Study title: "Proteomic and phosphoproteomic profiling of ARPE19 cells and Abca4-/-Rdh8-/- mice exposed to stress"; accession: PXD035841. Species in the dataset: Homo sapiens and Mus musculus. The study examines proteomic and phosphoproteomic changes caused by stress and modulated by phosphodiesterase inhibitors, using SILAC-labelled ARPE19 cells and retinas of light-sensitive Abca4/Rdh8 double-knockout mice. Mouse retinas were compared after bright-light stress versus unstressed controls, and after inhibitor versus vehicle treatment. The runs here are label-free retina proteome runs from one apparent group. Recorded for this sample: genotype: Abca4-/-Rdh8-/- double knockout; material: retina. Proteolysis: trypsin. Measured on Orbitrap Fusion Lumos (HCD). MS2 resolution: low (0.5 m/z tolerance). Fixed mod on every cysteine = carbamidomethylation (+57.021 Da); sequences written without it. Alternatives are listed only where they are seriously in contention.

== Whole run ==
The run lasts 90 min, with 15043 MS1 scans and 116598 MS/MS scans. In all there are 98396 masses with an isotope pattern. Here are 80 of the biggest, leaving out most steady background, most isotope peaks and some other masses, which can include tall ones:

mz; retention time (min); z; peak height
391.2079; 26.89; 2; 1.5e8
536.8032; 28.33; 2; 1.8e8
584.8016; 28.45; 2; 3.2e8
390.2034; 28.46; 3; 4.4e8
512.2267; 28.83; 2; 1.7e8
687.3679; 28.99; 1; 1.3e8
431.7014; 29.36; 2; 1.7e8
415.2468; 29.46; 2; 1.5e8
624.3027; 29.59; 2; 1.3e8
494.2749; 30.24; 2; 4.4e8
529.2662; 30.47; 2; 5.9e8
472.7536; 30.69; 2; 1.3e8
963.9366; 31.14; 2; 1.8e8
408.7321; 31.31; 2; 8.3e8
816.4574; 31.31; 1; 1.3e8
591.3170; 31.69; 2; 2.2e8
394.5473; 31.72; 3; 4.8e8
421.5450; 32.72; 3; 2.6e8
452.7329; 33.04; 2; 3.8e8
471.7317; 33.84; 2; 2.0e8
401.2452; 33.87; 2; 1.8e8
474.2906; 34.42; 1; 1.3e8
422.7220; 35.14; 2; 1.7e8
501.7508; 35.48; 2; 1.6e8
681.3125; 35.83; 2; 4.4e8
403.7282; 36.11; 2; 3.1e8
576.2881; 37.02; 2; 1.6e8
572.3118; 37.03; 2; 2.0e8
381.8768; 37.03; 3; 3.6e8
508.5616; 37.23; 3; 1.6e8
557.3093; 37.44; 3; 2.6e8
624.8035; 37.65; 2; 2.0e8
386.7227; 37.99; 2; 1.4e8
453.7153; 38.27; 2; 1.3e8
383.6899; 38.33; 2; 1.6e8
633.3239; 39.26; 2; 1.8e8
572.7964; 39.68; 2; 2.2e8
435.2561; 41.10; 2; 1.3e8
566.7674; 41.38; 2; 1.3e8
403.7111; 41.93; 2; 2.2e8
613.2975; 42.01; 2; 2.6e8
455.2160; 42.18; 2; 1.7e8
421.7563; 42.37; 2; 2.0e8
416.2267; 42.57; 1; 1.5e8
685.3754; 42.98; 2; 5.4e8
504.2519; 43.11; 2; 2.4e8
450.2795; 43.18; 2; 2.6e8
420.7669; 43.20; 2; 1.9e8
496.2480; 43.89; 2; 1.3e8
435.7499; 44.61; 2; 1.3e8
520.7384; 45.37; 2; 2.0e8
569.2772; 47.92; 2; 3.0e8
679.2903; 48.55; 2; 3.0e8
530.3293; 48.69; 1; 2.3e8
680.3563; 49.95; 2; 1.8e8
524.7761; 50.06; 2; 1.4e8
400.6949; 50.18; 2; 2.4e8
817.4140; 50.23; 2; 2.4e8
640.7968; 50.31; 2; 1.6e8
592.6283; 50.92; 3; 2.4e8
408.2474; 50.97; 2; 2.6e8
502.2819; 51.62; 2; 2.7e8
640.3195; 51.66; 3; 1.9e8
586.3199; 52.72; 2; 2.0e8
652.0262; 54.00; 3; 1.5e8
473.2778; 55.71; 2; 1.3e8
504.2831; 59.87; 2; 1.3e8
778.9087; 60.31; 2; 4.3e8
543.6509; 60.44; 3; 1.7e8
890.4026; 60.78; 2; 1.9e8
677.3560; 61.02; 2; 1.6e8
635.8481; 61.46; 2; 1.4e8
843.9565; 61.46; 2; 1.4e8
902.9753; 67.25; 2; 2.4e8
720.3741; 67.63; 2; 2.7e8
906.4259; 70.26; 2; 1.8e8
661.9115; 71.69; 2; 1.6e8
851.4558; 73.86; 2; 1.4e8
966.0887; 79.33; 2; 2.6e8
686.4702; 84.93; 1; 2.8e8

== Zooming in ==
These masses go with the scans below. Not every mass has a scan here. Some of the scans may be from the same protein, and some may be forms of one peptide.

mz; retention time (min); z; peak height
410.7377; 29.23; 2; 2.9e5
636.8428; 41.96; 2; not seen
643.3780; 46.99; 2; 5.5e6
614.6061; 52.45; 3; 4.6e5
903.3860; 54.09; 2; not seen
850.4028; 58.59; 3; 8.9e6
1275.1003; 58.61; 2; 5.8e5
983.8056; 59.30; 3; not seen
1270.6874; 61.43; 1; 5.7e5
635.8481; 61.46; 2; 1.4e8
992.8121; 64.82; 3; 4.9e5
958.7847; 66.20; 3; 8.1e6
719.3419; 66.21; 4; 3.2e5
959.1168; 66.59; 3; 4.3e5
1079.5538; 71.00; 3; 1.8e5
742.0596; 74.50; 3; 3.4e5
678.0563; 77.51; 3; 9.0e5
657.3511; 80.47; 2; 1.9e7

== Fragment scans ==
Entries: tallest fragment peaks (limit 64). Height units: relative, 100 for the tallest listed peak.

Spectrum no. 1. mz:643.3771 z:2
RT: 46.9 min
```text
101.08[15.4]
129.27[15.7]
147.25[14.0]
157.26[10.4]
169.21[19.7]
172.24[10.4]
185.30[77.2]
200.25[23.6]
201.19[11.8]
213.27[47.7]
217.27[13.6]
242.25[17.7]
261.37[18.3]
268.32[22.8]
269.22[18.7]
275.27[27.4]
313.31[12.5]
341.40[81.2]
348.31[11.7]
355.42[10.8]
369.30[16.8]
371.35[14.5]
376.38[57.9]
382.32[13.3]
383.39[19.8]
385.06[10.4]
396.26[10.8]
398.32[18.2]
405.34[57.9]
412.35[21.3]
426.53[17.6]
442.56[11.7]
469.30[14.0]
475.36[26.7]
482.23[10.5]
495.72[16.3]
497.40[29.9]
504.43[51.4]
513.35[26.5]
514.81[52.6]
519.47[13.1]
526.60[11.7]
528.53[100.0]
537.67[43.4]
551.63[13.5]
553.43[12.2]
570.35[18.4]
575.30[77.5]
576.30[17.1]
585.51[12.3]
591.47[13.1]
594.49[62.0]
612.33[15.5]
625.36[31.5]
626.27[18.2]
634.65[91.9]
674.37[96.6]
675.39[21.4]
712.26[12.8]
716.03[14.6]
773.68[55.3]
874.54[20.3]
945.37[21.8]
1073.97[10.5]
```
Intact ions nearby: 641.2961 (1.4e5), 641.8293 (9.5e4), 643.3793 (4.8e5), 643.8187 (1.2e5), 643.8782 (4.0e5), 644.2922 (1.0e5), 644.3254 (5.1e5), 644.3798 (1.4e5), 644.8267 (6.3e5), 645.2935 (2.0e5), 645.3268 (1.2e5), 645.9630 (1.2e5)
Matched peaks: y1 147.25, y3 261.37, y4 348.31, y5 405.34, y6 504.43, y7 575.30, y8 674.37, y9 773.68, y10 874.54, y12²⁺ 537.67, b2 213.27, b3 341.40, b4 412.35, b5 513.35, b6 612.33, y1-H2O 129.27, a2 185.30, a3 313.31, precursor-H2O²⁺ 634.65, y7 13C 576.30, y8 13C 675.39
Sequences that fit:
  VLQATVVAVGSGGK (0.99)
Protein: 10 kDa heat shock protein, mitochondrial (Hspe1, Q64433)

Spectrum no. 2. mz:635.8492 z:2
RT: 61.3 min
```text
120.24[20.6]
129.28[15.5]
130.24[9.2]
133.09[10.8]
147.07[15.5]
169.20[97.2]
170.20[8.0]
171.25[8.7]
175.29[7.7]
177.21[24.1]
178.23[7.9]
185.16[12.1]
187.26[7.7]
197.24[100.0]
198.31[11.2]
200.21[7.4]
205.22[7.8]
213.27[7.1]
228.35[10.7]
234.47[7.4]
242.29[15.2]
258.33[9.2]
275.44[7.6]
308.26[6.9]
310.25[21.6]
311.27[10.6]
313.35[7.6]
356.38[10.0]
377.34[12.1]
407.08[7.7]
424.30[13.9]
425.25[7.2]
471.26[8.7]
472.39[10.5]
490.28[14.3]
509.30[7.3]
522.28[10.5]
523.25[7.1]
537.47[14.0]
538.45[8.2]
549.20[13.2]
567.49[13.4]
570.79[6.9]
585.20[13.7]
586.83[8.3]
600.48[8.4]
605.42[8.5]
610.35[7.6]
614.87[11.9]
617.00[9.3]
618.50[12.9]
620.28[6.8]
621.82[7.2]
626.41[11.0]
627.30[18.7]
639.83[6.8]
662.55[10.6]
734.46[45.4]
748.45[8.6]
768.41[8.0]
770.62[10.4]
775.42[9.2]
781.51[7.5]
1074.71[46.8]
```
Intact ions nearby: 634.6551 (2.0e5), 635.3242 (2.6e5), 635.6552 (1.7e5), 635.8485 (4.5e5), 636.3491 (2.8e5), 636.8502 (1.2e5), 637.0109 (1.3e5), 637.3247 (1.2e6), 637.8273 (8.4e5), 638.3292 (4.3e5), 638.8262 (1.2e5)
Matched peaks: y1 147.07, y3 377.34, y4 490.28, y5 605.42, y6 734.46, y9 1074.71, b2 197.24, b3 310.25, b5 537.47, b7 781.51, y1-H2O 129.28, y2-H2O 258.33, a2 169.20, b4 or y7²⁺ 424.30, y4-H2O or y8-H2O²⁺ 472.39
Sequences that fit:
  PVINIEDLTEK (0.99)
Protein: Guanine nucleotide-binding protein G(T) subunit gamma-T1 (Gngt1, Q61012)

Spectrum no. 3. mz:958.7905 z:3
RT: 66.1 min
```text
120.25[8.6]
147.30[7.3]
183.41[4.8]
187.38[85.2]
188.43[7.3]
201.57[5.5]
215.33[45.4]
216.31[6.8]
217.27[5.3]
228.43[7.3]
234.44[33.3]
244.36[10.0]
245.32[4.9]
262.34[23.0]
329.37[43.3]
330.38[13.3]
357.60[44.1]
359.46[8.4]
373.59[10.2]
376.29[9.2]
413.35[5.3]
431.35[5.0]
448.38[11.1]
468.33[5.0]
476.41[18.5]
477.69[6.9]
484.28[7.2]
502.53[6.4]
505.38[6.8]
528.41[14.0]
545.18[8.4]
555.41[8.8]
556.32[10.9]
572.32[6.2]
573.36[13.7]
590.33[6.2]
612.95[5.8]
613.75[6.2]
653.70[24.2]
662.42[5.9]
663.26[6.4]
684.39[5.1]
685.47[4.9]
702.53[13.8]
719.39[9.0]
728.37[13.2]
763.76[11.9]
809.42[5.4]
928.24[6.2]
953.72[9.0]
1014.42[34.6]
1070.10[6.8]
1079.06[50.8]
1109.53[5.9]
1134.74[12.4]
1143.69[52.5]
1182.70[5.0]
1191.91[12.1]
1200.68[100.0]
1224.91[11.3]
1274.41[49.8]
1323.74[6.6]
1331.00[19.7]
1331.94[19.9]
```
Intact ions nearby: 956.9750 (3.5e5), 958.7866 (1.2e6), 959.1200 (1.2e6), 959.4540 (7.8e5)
Matched peaks: y1 147.30, y3 357.60, y5 556.32, y6 653.70, y9²⁺ 555.41, y10 1224.91, y10²⁺ 612.95, y11 1323.74, y12²⁺ 728.37, y13²⁺ 763.76, y16²⁺ 928.24, y18²⁺ 1014.42, y23²⁺ 1331.00, b2 215.33, b3 329.37, b4 476.41, b5 590.33, b5-NH3 573.36, a2 187.38, a4 448.38, imm F 120.25
Sequences that fit:
  TLNFNEEGDAEEAMVDNWRPAQPLK (0.99)
Protein: Carbonic anhydrase 2 (Ca2, P00920)

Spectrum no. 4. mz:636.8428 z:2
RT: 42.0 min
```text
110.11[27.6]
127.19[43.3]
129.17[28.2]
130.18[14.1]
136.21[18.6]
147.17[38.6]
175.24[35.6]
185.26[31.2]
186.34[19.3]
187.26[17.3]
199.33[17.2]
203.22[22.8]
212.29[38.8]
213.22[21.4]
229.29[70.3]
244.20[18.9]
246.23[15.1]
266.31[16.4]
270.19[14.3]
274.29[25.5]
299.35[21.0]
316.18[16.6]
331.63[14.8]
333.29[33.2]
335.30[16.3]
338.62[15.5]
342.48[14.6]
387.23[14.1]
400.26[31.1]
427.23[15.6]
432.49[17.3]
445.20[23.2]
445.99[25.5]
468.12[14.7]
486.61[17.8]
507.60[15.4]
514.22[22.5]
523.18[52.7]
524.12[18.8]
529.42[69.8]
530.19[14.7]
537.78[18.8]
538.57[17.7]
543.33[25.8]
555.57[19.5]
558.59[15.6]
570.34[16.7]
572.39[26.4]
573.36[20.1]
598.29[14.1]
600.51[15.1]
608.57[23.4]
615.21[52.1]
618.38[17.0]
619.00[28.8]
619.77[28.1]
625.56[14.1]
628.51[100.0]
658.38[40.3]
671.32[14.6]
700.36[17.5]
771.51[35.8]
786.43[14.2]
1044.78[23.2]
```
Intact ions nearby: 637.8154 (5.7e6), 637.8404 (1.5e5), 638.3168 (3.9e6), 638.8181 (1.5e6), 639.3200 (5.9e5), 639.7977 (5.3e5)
Matched peaks: y1 147.17, y2 246.23, y3 333.29, y4 432.49, y5 529.42, y6 658.38, y7 771.51, y10²⁺ 523.18, y11²⁺ 608.57, b2 229.29, b3 316.18, y1-H2O 129.17, b6-NH3 598.29
Sequences that fit:
  GK[+43.0058]SGEIEPVSVK (0.80)
  [+43.0058]-GKSGEIEPVSVK (0.10)
The site of the modification is ambiguous.
Protein: 10 kDa heat shock protein, mitochondrial (Hspe1, Q64433)

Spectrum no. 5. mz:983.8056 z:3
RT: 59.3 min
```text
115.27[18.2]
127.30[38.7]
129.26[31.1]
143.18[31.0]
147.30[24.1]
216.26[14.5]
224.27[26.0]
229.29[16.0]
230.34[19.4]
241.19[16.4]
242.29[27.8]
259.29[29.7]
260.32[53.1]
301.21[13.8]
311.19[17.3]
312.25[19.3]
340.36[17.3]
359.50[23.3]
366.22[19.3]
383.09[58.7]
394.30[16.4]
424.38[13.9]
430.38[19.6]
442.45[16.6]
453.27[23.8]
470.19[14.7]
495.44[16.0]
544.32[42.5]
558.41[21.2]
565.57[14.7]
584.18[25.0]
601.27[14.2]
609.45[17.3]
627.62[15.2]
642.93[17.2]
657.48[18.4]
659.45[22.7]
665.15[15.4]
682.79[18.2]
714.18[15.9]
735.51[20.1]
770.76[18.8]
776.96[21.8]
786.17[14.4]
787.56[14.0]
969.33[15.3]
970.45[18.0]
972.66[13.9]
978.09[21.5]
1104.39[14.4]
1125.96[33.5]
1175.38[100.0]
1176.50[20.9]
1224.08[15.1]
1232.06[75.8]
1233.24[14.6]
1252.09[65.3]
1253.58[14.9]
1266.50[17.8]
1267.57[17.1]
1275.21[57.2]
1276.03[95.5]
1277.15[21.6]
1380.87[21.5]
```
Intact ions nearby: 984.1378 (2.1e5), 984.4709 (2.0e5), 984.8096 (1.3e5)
Matched peaks: -
Sequences that fit: none found

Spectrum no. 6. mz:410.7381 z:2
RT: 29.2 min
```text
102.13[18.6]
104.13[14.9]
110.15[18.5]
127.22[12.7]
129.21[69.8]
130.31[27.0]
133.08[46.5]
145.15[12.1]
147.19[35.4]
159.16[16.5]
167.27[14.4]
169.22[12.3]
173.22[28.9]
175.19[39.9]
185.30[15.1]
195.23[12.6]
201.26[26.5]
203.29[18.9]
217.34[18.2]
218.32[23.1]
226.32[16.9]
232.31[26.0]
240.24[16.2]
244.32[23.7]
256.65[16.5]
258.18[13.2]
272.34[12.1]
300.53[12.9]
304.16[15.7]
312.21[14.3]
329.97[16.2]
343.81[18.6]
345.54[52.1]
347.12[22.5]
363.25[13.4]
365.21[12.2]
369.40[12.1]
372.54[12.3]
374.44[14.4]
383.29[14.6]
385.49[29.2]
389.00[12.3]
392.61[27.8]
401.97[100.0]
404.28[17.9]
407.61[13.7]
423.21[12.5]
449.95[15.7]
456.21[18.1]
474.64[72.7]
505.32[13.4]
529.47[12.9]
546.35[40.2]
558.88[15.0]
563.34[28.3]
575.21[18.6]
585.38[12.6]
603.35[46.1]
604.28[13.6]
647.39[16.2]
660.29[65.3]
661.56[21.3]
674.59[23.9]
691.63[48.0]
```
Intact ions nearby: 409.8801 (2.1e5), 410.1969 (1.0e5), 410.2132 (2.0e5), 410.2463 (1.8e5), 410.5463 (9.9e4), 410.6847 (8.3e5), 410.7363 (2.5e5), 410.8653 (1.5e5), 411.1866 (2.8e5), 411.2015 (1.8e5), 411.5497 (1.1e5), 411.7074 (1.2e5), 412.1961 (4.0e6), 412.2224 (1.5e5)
Matched peaks: y1 175.19, y2 232.31, y5 563.34, b2 201.26, b3 258.18, b3-H2O 240.24, a2 173.22, precursor-H2O²⁺ 401.97
Sequences that fit:
  TVGLFAGR (0.95)
Protein: Coilin (COIL, P38432, Homo sapiens)

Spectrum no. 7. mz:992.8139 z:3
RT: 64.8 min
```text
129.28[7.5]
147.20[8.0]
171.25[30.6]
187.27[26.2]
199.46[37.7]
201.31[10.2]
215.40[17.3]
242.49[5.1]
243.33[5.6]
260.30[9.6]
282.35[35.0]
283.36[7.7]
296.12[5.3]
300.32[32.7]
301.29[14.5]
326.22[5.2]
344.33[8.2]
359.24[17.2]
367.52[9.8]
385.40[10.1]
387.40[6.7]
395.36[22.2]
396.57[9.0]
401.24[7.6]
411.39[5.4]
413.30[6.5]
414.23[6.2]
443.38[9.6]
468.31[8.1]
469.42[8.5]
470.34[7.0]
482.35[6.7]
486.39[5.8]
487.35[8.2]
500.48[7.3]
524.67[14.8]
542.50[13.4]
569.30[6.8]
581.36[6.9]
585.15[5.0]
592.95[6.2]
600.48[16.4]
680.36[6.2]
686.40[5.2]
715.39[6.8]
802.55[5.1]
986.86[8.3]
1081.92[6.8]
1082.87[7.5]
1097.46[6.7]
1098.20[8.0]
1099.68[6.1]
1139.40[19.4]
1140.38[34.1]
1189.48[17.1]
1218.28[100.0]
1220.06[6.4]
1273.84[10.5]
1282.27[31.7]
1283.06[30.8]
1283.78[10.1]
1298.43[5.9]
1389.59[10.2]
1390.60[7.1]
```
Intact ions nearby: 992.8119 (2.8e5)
Matched peaks: y1 147.20, y2 260.30, y3 359.24, y4 487.35, y5 600.48, y6 715.39, y7 802.55, y20²⁺ 1139.40, y21²⁺ 1189.48, y23²⁺ 1282.27, y25²⁺ 1389.59, b2 199.46, b3 300.32, b4 413.30, b5 542.50, y1-H2O 129.28, y2-NH3 243.33, y4-H2O 469.42, y10-NH3 1099.68, b3-H2O 282.35, b4-H2O 395.36, b6-H2O 581.36, a2 171.25, a4 385.40, precursor-H2O³⁺ 986.86
Sequences that fit:
  VVTIEGVDSNMCCGTHVSNLSDLQVIK at M+1 (0.55)
  VVTIEGVDSNMCCGTHVSN[+0.9840]LSDLQVIK (0.15)
  VVTIEGVDSN[+0.9840]MCCGTHVSNLSDLQVIK (0.15)
Protein: Alanyl-tRNA editing protein Aarsd1 (Aarsd1, Q3THG9)

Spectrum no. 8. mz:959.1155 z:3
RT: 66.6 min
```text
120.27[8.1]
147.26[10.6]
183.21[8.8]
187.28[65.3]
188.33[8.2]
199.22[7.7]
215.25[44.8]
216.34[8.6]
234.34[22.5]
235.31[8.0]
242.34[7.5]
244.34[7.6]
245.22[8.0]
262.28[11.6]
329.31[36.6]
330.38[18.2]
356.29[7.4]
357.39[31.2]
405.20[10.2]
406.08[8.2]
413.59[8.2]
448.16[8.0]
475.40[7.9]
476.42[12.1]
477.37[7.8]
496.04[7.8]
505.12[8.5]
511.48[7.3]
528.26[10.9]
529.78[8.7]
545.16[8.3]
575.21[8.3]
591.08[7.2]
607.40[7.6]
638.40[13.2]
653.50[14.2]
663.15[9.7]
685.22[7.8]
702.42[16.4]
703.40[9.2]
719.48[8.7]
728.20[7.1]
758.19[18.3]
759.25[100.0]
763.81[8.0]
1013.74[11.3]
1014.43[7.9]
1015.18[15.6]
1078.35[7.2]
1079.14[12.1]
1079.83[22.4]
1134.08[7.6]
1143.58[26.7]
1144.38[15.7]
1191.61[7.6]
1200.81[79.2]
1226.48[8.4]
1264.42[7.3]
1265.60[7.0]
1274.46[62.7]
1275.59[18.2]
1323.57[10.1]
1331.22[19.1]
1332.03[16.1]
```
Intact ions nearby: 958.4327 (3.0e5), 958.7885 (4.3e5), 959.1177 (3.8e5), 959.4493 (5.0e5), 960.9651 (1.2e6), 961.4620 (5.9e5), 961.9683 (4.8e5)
Against scan 3, the neutral mass is about 0.97 Da heavier. Shared peaks include that scan's b2, b3, b4, y1, y3, y6 and y23²⁺.
Matched peaks: y1 147.26, y3 357.39, y6 653.50, y11²⁺ 663.15, y19²⁺ 1079.14, y20²⁺ 1143.58, y21²⁺ 1200.81, y22²⁺ 1274.46, y23²⁺ 1331.22, b2 215.25, b3 329.31, b4 476.42, b6 719.48, y2-H2O 242.34, y21-H2O²⁺ 1191.61, a2 187.28, imm F 120.27
Sequences that fit:
  TLNFNEEGDAEEAMVDN[+0.9840]WRPAQPLK (0.70)
Protein: Carbonic anhydrase 2 (Ca2, P00920), if the peptide is right

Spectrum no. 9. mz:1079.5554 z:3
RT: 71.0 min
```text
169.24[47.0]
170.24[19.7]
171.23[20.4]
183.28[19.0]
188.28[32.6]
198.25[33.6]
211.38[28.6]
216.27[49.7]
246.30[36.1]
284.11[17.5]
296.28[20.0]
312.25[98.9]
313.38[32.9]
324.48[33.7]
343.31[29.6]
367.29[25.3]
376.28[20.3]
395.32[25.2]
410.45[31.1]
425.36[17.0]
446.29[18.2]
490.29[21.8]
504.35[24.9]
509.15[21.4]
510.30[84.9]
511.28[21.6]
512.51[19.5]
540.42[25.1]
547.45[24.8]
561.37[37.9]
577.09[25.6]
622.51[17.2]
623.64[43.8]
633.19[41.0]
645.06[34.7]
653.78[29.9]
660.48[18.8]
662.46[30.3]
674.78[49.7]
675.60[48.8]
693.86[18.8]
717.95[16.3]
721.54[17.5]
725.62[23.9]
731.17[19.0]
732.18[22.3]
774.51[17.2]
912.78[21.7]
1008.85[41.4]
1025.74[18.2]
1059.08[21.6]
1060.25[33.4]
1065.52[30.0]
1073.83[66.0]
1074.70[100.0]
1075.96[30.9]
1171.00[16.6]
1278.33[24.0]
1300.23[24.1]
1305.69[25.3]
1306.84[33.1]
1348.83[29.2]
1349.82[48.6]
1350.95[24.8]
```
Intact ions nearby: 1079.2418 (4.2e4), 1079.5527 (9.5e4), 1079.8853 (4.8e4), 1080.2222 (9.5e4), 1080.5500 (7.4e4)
Matched peaks: y4 376.28, y5 547.45, y6 662.46, y8 912.78, y9 1025.74, y12 1348.83, b2 216.27, b2-H2O 198.25, b3-NH3 296.28, b4-NH3 395.32, b6-H2O 622.51, a2 188.28, precursor-H2O³⁺ 1073.83
Sequences that fit:
  QSPVDIDTATAQHDPALQPLLISYDK[+43.0058]AASK (0.35)
Protein: Carbonic anhydrase 2 (Ca2, P00920), if the peptide is right

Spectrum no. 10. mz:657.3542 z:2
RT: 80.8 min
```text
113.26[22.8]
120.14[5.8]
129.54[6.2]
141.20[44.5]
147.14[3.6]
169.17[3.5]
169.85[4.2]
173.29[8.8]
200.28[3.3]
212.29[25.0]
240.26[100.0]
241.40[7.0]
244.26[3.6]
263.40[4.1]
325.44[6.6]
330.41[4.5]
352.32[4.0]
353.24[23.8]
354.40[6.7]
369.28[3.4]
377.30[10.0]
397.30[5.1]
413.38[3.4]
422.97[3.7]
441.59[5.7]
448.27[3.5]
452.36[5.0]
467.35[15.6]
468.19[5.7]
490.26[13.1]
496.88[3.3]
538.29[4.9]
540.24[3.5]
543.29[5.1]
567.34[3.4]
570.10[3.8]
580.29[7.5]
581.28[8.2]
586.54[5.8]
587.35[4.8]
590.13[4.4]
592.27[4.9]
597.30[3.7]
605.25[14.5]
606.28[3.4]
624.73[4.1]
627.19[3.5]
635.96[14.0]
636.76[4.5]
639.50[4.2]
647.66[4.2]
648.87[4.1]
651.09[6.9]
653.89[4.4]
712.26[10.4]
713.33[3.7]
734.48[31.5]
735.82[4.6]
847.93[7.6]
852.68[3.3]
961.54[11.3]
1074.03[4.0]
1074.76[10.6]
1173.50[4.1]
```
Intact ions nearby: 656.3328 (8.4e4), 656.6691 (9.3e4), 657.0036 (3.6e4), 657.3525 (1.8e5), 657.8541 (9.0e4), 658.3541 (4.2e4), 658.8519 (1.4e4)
Against scan 2, the neutral mass is about 43.01 Da heavier. The peaks in common include scan 2's y1, y3, y4, y5, y6 and y9. Moved by the same mass: that scan's b2 to 240.26, b3 to 353.24, b5 to 580.29.
Matched peaks: y1 147.14, y3 377.30, y4 490.26, y5 605.25, y6 734.48, y8 961.54, y9 1074.76, b1 141.20, b2 240.26, b3 353.24, b4 467.35, b5 580.29, a1 113.26, a2 212.29, a3 325.44, b3 13C 354.40, b4 13C 468.19, y5 13C 606.28
Sequences that fit:
  [+43.0058]-PVINIEDLTEK (0.85)
Protein: Guanine nucleotide-binding protein G(T) subunit gamma-T1 (Gngt1, Q61012)

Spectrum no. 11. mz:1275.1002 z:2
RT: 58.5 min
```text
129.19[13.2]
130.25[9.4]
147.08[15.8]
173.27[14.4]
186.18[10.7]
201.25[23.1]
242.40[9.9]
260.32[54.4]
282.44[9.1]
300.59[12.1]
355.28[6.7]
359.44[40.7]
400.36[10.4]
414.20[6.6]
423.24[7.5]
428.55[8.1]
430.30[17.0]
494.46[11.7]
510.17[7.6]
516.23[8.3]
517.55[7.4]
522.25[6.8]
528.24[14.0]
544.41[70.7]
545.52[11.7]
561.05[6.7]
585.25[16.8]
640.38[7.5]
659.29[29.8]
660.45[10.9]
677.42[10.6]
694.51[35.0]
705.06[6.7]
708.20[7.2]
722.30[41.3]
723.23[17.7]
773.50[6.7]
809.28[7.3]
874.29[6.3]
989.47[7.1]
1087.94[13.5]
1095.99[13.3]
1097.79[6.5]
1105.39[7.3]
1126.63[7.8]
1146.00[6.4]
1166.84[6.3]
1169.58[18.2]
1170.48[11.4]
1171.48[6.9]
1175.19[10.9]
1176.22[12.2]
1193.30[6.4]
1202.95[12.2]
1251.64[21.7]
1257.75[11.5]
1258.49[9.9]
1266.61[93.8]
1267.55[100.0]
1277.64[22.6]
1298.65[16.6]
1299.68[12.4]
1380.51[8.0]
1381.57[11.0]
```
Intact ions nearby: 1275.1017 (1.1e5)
Matched peaks: y1 147.08, y2 260.32, y3 359.44, y4 430.30, y5 544.41, y6 659.29, y8 874.29, y9 989.47, y11 1251.64, y12 1380.51, y21²⁺ 1175.19, b2 201.25, b4 414.20, b5 528.24, b6 585.25, b7 722.30, b8 809.28, b11 1169.58, b12 1298.65, b20²⁺ 1095.99, y1-H2O 129.19, b5-H2O 510.17, a2 173.27, a7 694.51, y5 13C 545.52, y6 13C 660.45, b7 13C 723.23, b11 13C 1170.48, b12 13C 1299.68
Sequences that fit:
  SIVNNGHSFNVEFDDSQDNAVLK (0.99)
Protein: Carbonic anhydrase 2 (Ca2, P00920)

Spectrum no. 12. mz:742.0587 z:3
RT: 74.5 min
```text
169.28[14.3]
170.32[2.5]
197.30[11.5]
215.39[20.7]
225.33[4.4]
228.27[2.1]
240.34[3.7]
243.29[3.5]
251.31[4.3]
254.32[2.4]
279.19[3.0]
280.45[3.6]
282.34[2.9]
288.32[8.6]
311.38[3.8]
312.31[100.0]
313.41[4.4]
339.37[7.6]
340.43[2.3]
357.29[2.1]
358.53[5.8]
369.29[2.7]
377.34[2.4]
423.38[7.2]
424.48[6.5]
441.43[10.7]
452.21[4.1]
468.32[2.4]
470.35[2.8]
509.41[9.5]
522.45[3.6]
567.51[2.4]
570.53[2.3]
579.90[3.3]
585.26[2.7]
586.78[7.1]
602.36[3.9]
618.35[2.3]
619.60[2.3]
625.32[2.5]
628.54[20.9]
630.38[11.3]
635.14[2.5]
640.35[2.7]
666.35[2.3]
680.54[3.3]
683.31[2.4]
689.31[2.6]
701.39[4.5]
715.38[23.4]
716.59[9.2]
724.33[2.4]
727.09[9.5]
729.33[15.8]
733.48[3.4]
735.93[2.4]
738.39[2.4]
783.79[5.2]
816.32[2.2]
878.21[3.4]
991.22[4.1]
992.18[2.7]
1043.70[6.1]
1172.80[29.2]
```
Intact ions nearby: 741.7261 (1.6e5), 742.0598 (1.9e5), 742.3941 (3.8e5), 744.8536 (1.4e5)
Matched peaks: y2 288.32, y5 618.35, y6 715.38, y13²⁺ 727.09, y19²⁺ 991.22, b2 243.29, b4 357.29, b5 470.35, b5-H2O 452.21, b6-H2O 509.41, b7-H2O 640.35, a7 630.38
Sequences that fit:
  ELGGLGMLSMGHVLIPQSDLR at M+1 (0.85)
Protein: Pre-mRNA-processing-splicing factor 8 (Prpf8, Q99PV0)

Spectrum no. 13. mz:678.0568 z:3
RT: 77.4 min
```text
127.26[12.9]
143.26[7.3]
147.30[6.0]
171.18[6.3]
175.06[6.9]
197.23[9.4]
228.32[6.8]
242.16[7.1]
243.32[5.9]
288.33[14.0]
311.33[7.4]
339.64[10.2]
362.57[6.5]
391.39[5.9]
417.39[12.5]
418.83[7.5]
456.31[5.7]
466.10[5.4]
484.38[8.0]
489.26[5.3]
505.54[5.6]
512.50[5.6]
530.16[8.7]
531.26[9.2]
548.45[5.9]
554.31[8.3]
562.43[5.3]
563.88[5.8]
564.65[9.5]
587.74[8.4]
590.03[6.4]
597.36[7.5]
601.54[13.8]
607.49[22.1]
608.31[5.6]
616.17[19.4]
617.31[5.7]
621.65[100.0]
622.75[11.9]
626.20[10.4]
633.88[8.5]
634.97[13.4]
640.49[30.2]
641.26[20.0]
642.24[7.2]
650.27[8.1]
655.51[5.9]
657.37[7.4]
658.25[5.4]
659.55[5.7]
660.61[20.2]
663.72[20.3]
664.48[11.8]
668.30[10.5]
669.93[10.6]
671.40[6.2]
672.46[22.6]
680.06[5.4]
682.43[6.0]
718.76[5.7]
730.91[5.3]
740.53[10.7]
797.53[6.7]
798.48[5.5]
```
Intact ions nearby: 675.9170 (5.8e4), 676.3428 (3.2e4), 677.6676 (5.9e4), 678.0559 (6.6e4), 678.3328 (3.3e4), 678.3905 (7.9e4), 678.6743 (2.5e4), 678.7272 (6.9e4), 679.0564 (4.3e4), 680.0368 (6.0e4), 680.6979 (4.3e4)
Matched peaks: y1 147.30, y4 484.38, y5 597.36, y6 668.30, y7 797.53, y9²⁺ 505.54, y17³⁺ 621.65, y18³⁺ 640.49, b2 171.18, b6 554.31, b10²⁺ 512.50
Sequences that fit:
  IGPASQGLQK[+43.0058]VLEALHSIK (0.70)
  [+43.0058]-IGPASQGLQKVLEALHSIK (0.10)
The site of the modification is ambiguous.
Protein: Carbonic anhydrase 2 (Ca2, P00920), if the peptide is right

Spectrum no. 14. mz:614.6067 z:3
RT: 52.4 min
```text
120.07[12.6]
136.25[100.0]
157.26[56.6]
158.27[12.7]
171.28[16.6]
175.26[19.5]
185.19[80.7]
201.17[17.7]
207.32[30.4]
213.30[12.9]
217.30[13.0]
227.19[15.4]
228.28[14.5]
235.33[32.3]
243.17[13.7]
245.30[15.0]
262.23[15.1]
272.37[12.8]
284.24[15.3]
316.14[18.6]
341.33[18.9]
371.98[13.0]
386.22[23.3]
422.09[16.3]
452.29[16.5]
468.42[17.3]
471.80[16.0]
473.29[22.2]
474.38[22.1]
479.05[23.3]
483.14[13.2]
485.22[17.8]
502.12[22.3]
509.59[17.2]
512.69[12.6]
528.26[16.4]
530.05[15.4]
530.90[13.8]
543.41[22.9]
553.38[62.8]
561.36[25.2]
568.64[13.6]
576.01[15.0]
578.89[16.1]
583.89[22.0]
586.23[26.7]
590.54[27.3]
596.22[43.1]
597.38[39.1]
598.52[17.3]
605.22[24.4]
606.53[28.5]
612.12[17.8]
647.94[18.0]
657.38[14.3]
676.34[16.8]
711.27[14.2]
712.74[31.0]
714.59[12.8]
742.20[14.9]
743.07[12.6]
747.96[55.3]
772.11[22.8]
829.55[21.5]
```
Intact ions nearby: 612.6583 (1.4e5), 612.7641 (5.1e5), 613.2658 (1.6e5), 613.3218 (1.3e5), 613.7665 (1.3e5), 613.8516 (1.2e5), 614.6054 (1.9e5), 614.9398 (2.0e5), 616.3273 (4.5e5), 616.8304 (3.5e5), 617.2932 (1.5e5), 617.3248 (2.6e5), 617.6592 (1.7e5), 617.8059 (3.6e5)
Matched peaks: y1 175.26, y2 262.23, y4 528.26, y5 657.38, y7²⁺ 452.29, y9²⁺ 590.54, y10²⁺ 647.94, y11²⁺ 712.74, y12²⁺ 747.96, y13²⁺ 829.55, y13³⁺ 553.38, b2 185.19, a2 157.26, imm Y 136.25
Sequences that fit:
  LAYAEDYIMDEEHSR (0.99)
Protein: Steroid hormone receptor ERR2 (Esrrb, Q61539)

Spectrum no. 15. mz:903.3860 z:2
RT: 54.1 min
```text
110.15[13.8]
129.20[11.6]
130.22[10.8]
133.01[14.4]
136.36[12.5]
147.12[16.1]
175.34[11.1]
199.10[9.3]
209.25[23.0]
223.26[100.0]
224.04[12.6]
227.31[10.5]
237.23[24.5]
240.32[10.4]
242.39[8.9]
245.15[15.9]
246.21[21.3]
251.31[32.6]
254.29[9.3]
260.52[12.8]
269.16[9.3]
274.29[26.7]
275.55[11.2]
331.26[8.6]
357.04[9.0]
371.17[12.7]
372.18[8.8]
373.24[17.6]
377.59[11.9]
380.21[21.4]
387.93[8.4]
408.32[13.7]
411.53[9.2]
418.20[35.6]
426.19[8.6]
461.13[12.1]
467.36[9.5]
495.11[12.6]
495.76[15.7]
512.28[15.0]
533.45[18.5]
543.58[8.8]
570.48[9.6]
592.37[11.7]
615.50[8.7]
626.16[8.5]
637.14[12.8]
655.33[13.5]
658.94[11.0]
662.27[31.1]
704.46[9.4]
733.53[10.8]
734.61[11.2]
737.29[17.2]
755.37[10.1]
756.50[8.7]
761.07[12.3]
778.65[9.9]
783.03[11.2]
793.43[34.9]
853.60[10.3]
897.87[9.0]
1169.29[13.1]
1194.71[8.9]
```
Matched peaks: y1 147.12, y3 331.26, y4 418.20, y5 533.45, y6 662.27, y7 793.43, y14²⁺ 778.65, b2 251.31, b3 380.21, b4 495.11, b5 655.33, y1-H2O 129.20, b5-H2O 637.14, a2 223.26, a4 467.36
Sequences that fit:
  SYEDCTSGIMEDSAIK (0.99)
Protein: Steroid hormone receptor ERR2 (Esrrb, Q61539)

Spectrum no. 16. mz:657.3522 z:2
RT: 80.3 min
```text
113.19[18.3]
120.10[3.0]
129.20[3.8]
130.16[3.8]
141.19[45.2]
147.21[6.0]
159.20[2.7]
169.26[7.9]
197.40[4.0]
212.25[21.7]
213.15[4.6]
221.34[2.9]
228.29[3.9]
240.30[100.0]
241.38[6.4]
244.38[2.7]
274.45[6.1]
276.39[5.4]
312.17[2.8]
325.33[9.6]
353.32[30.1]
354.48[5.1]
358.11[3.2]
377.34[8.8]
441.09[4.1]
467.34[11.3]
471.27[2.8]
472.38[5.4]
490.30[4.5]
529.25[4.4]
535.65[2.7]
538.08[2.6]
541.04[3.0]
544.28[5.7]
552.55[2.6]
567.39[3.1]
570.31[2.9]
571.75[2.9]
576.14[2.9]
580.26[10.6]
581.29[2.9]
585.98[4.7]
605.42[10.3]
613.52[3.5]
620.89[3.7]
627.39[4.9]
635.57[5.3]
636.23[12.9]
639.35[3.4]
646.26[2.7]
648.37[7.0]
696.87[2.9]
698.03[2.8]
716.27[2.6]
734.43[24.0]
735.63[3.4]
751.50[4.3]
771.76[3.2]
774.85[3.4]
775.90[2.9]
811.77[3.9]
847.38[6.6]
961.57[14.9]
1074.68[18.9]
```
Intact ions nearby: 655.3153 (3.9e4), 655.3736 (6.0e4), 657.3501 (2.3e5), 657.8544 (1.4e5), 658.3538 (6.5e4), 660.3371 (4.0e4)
The same precursor as scan 10. Recurring here: scan 10's b5, y1, y3, y4, y5, y6, y8 and y9.
Matched peaks: y1 147.21, y2 276.39, y3 377.34, y4 490.30, y5 605.42, y6 734.43, y8 961.57, y9 1074.68, b1 141.19, b2 240.30, b3 353.32, b4 467.34, b5 580.26, y1-H2O 129.20, y1-NH3 130.16, a1 113.19, a2 212.25, a3 325.33, b3 13C 354.48, b5 13C 581.29, y6 13C 735.63
Sequences that fit:
  [+43.0058]-PVINIEDLTEK (0.85)
Protein: Guanine nucleotide-binding protein G(T) subunit gamma-T1 (Gngt1, Q61012)

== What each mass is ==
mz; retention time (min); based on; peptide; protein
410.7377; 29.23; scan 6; TVGLFAGR; COIL
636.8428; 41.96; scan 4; GK[+43.0058]SGEIEPVSVK (site uncertain); Hspe1
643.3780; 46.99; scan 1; VLQATVVAVGSGGK; Hspe1
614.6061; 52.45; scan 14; LAYAEDYIMDEEHSR; Esrrb
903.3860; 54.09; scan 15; SYEDCTSGIMEDSAIK; Esrrb
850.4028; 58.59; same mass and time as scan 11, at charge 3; SIVNNGHSFNVEFDDSQDNAVLK; Ca2
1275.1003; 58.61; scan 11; SIVNNGHSFNVEFDDSQDNAVLK; Ca2
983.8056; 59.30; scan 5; unknown; -
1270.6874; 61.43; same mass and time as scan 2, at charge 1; PVINIEDLTEK; Gngt1
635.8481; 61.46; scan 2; PVINIEDLTEK; Gngt1
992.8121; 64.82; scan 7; VVTIEGVDSNMCCGTHVSNLSDLQVIK at M+1 (modification uncertain); Aarsd1
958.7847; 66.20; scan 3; TLNFNEEGDAEEAMVDNWRPAQPLK; Ca2
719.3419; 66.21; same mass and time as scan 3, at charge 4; TLNFNEEGDAEEAMVDNWRPAQPLK; Ca2
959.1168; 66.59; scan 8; TLNFNEEGDAEEAMVDN[+0.9840]WRPAQPLK (uncertain); Ca2, if the peptide is right
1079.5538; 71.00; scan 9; QSPVDIDTATAQHDPALQPLLISYDK[+43.0058]AASK (only a guess); Ca2, if the peptide is right
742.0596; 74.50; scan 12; ELGGLGMLSMGHVLIPQSDLR at M+1; Prpf8
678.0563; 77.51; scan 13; IGPASQGLQK[+43.0058]VLEALHSIK (uncertain); Ca2, if the peptide is right
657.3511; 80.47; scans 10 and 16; [+43.0058]-PVINIEDLTEK; Gngt1

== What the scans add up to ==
- Scans 1 and 4: 2 peptides of 10 kDa heat shock protein, mitochondrial (Hspe1, Q64433). These scans cover residues 41-66 of its 102 residues.
- Scans 3 and 11: 2 peptides of Carbonic anhydrase 2 (Ca2, P00920). These scans cover residues 58-80 and 227-251 of its 260 residues. Scans 8, 9 and 13 may belong here too.
- Scans 14 and 15: 2 peptides of Steroid hormone receptor ERR2 (Esrrb, Q61539). These scans cover residues 75-90 and 299-313 of its 433 residues.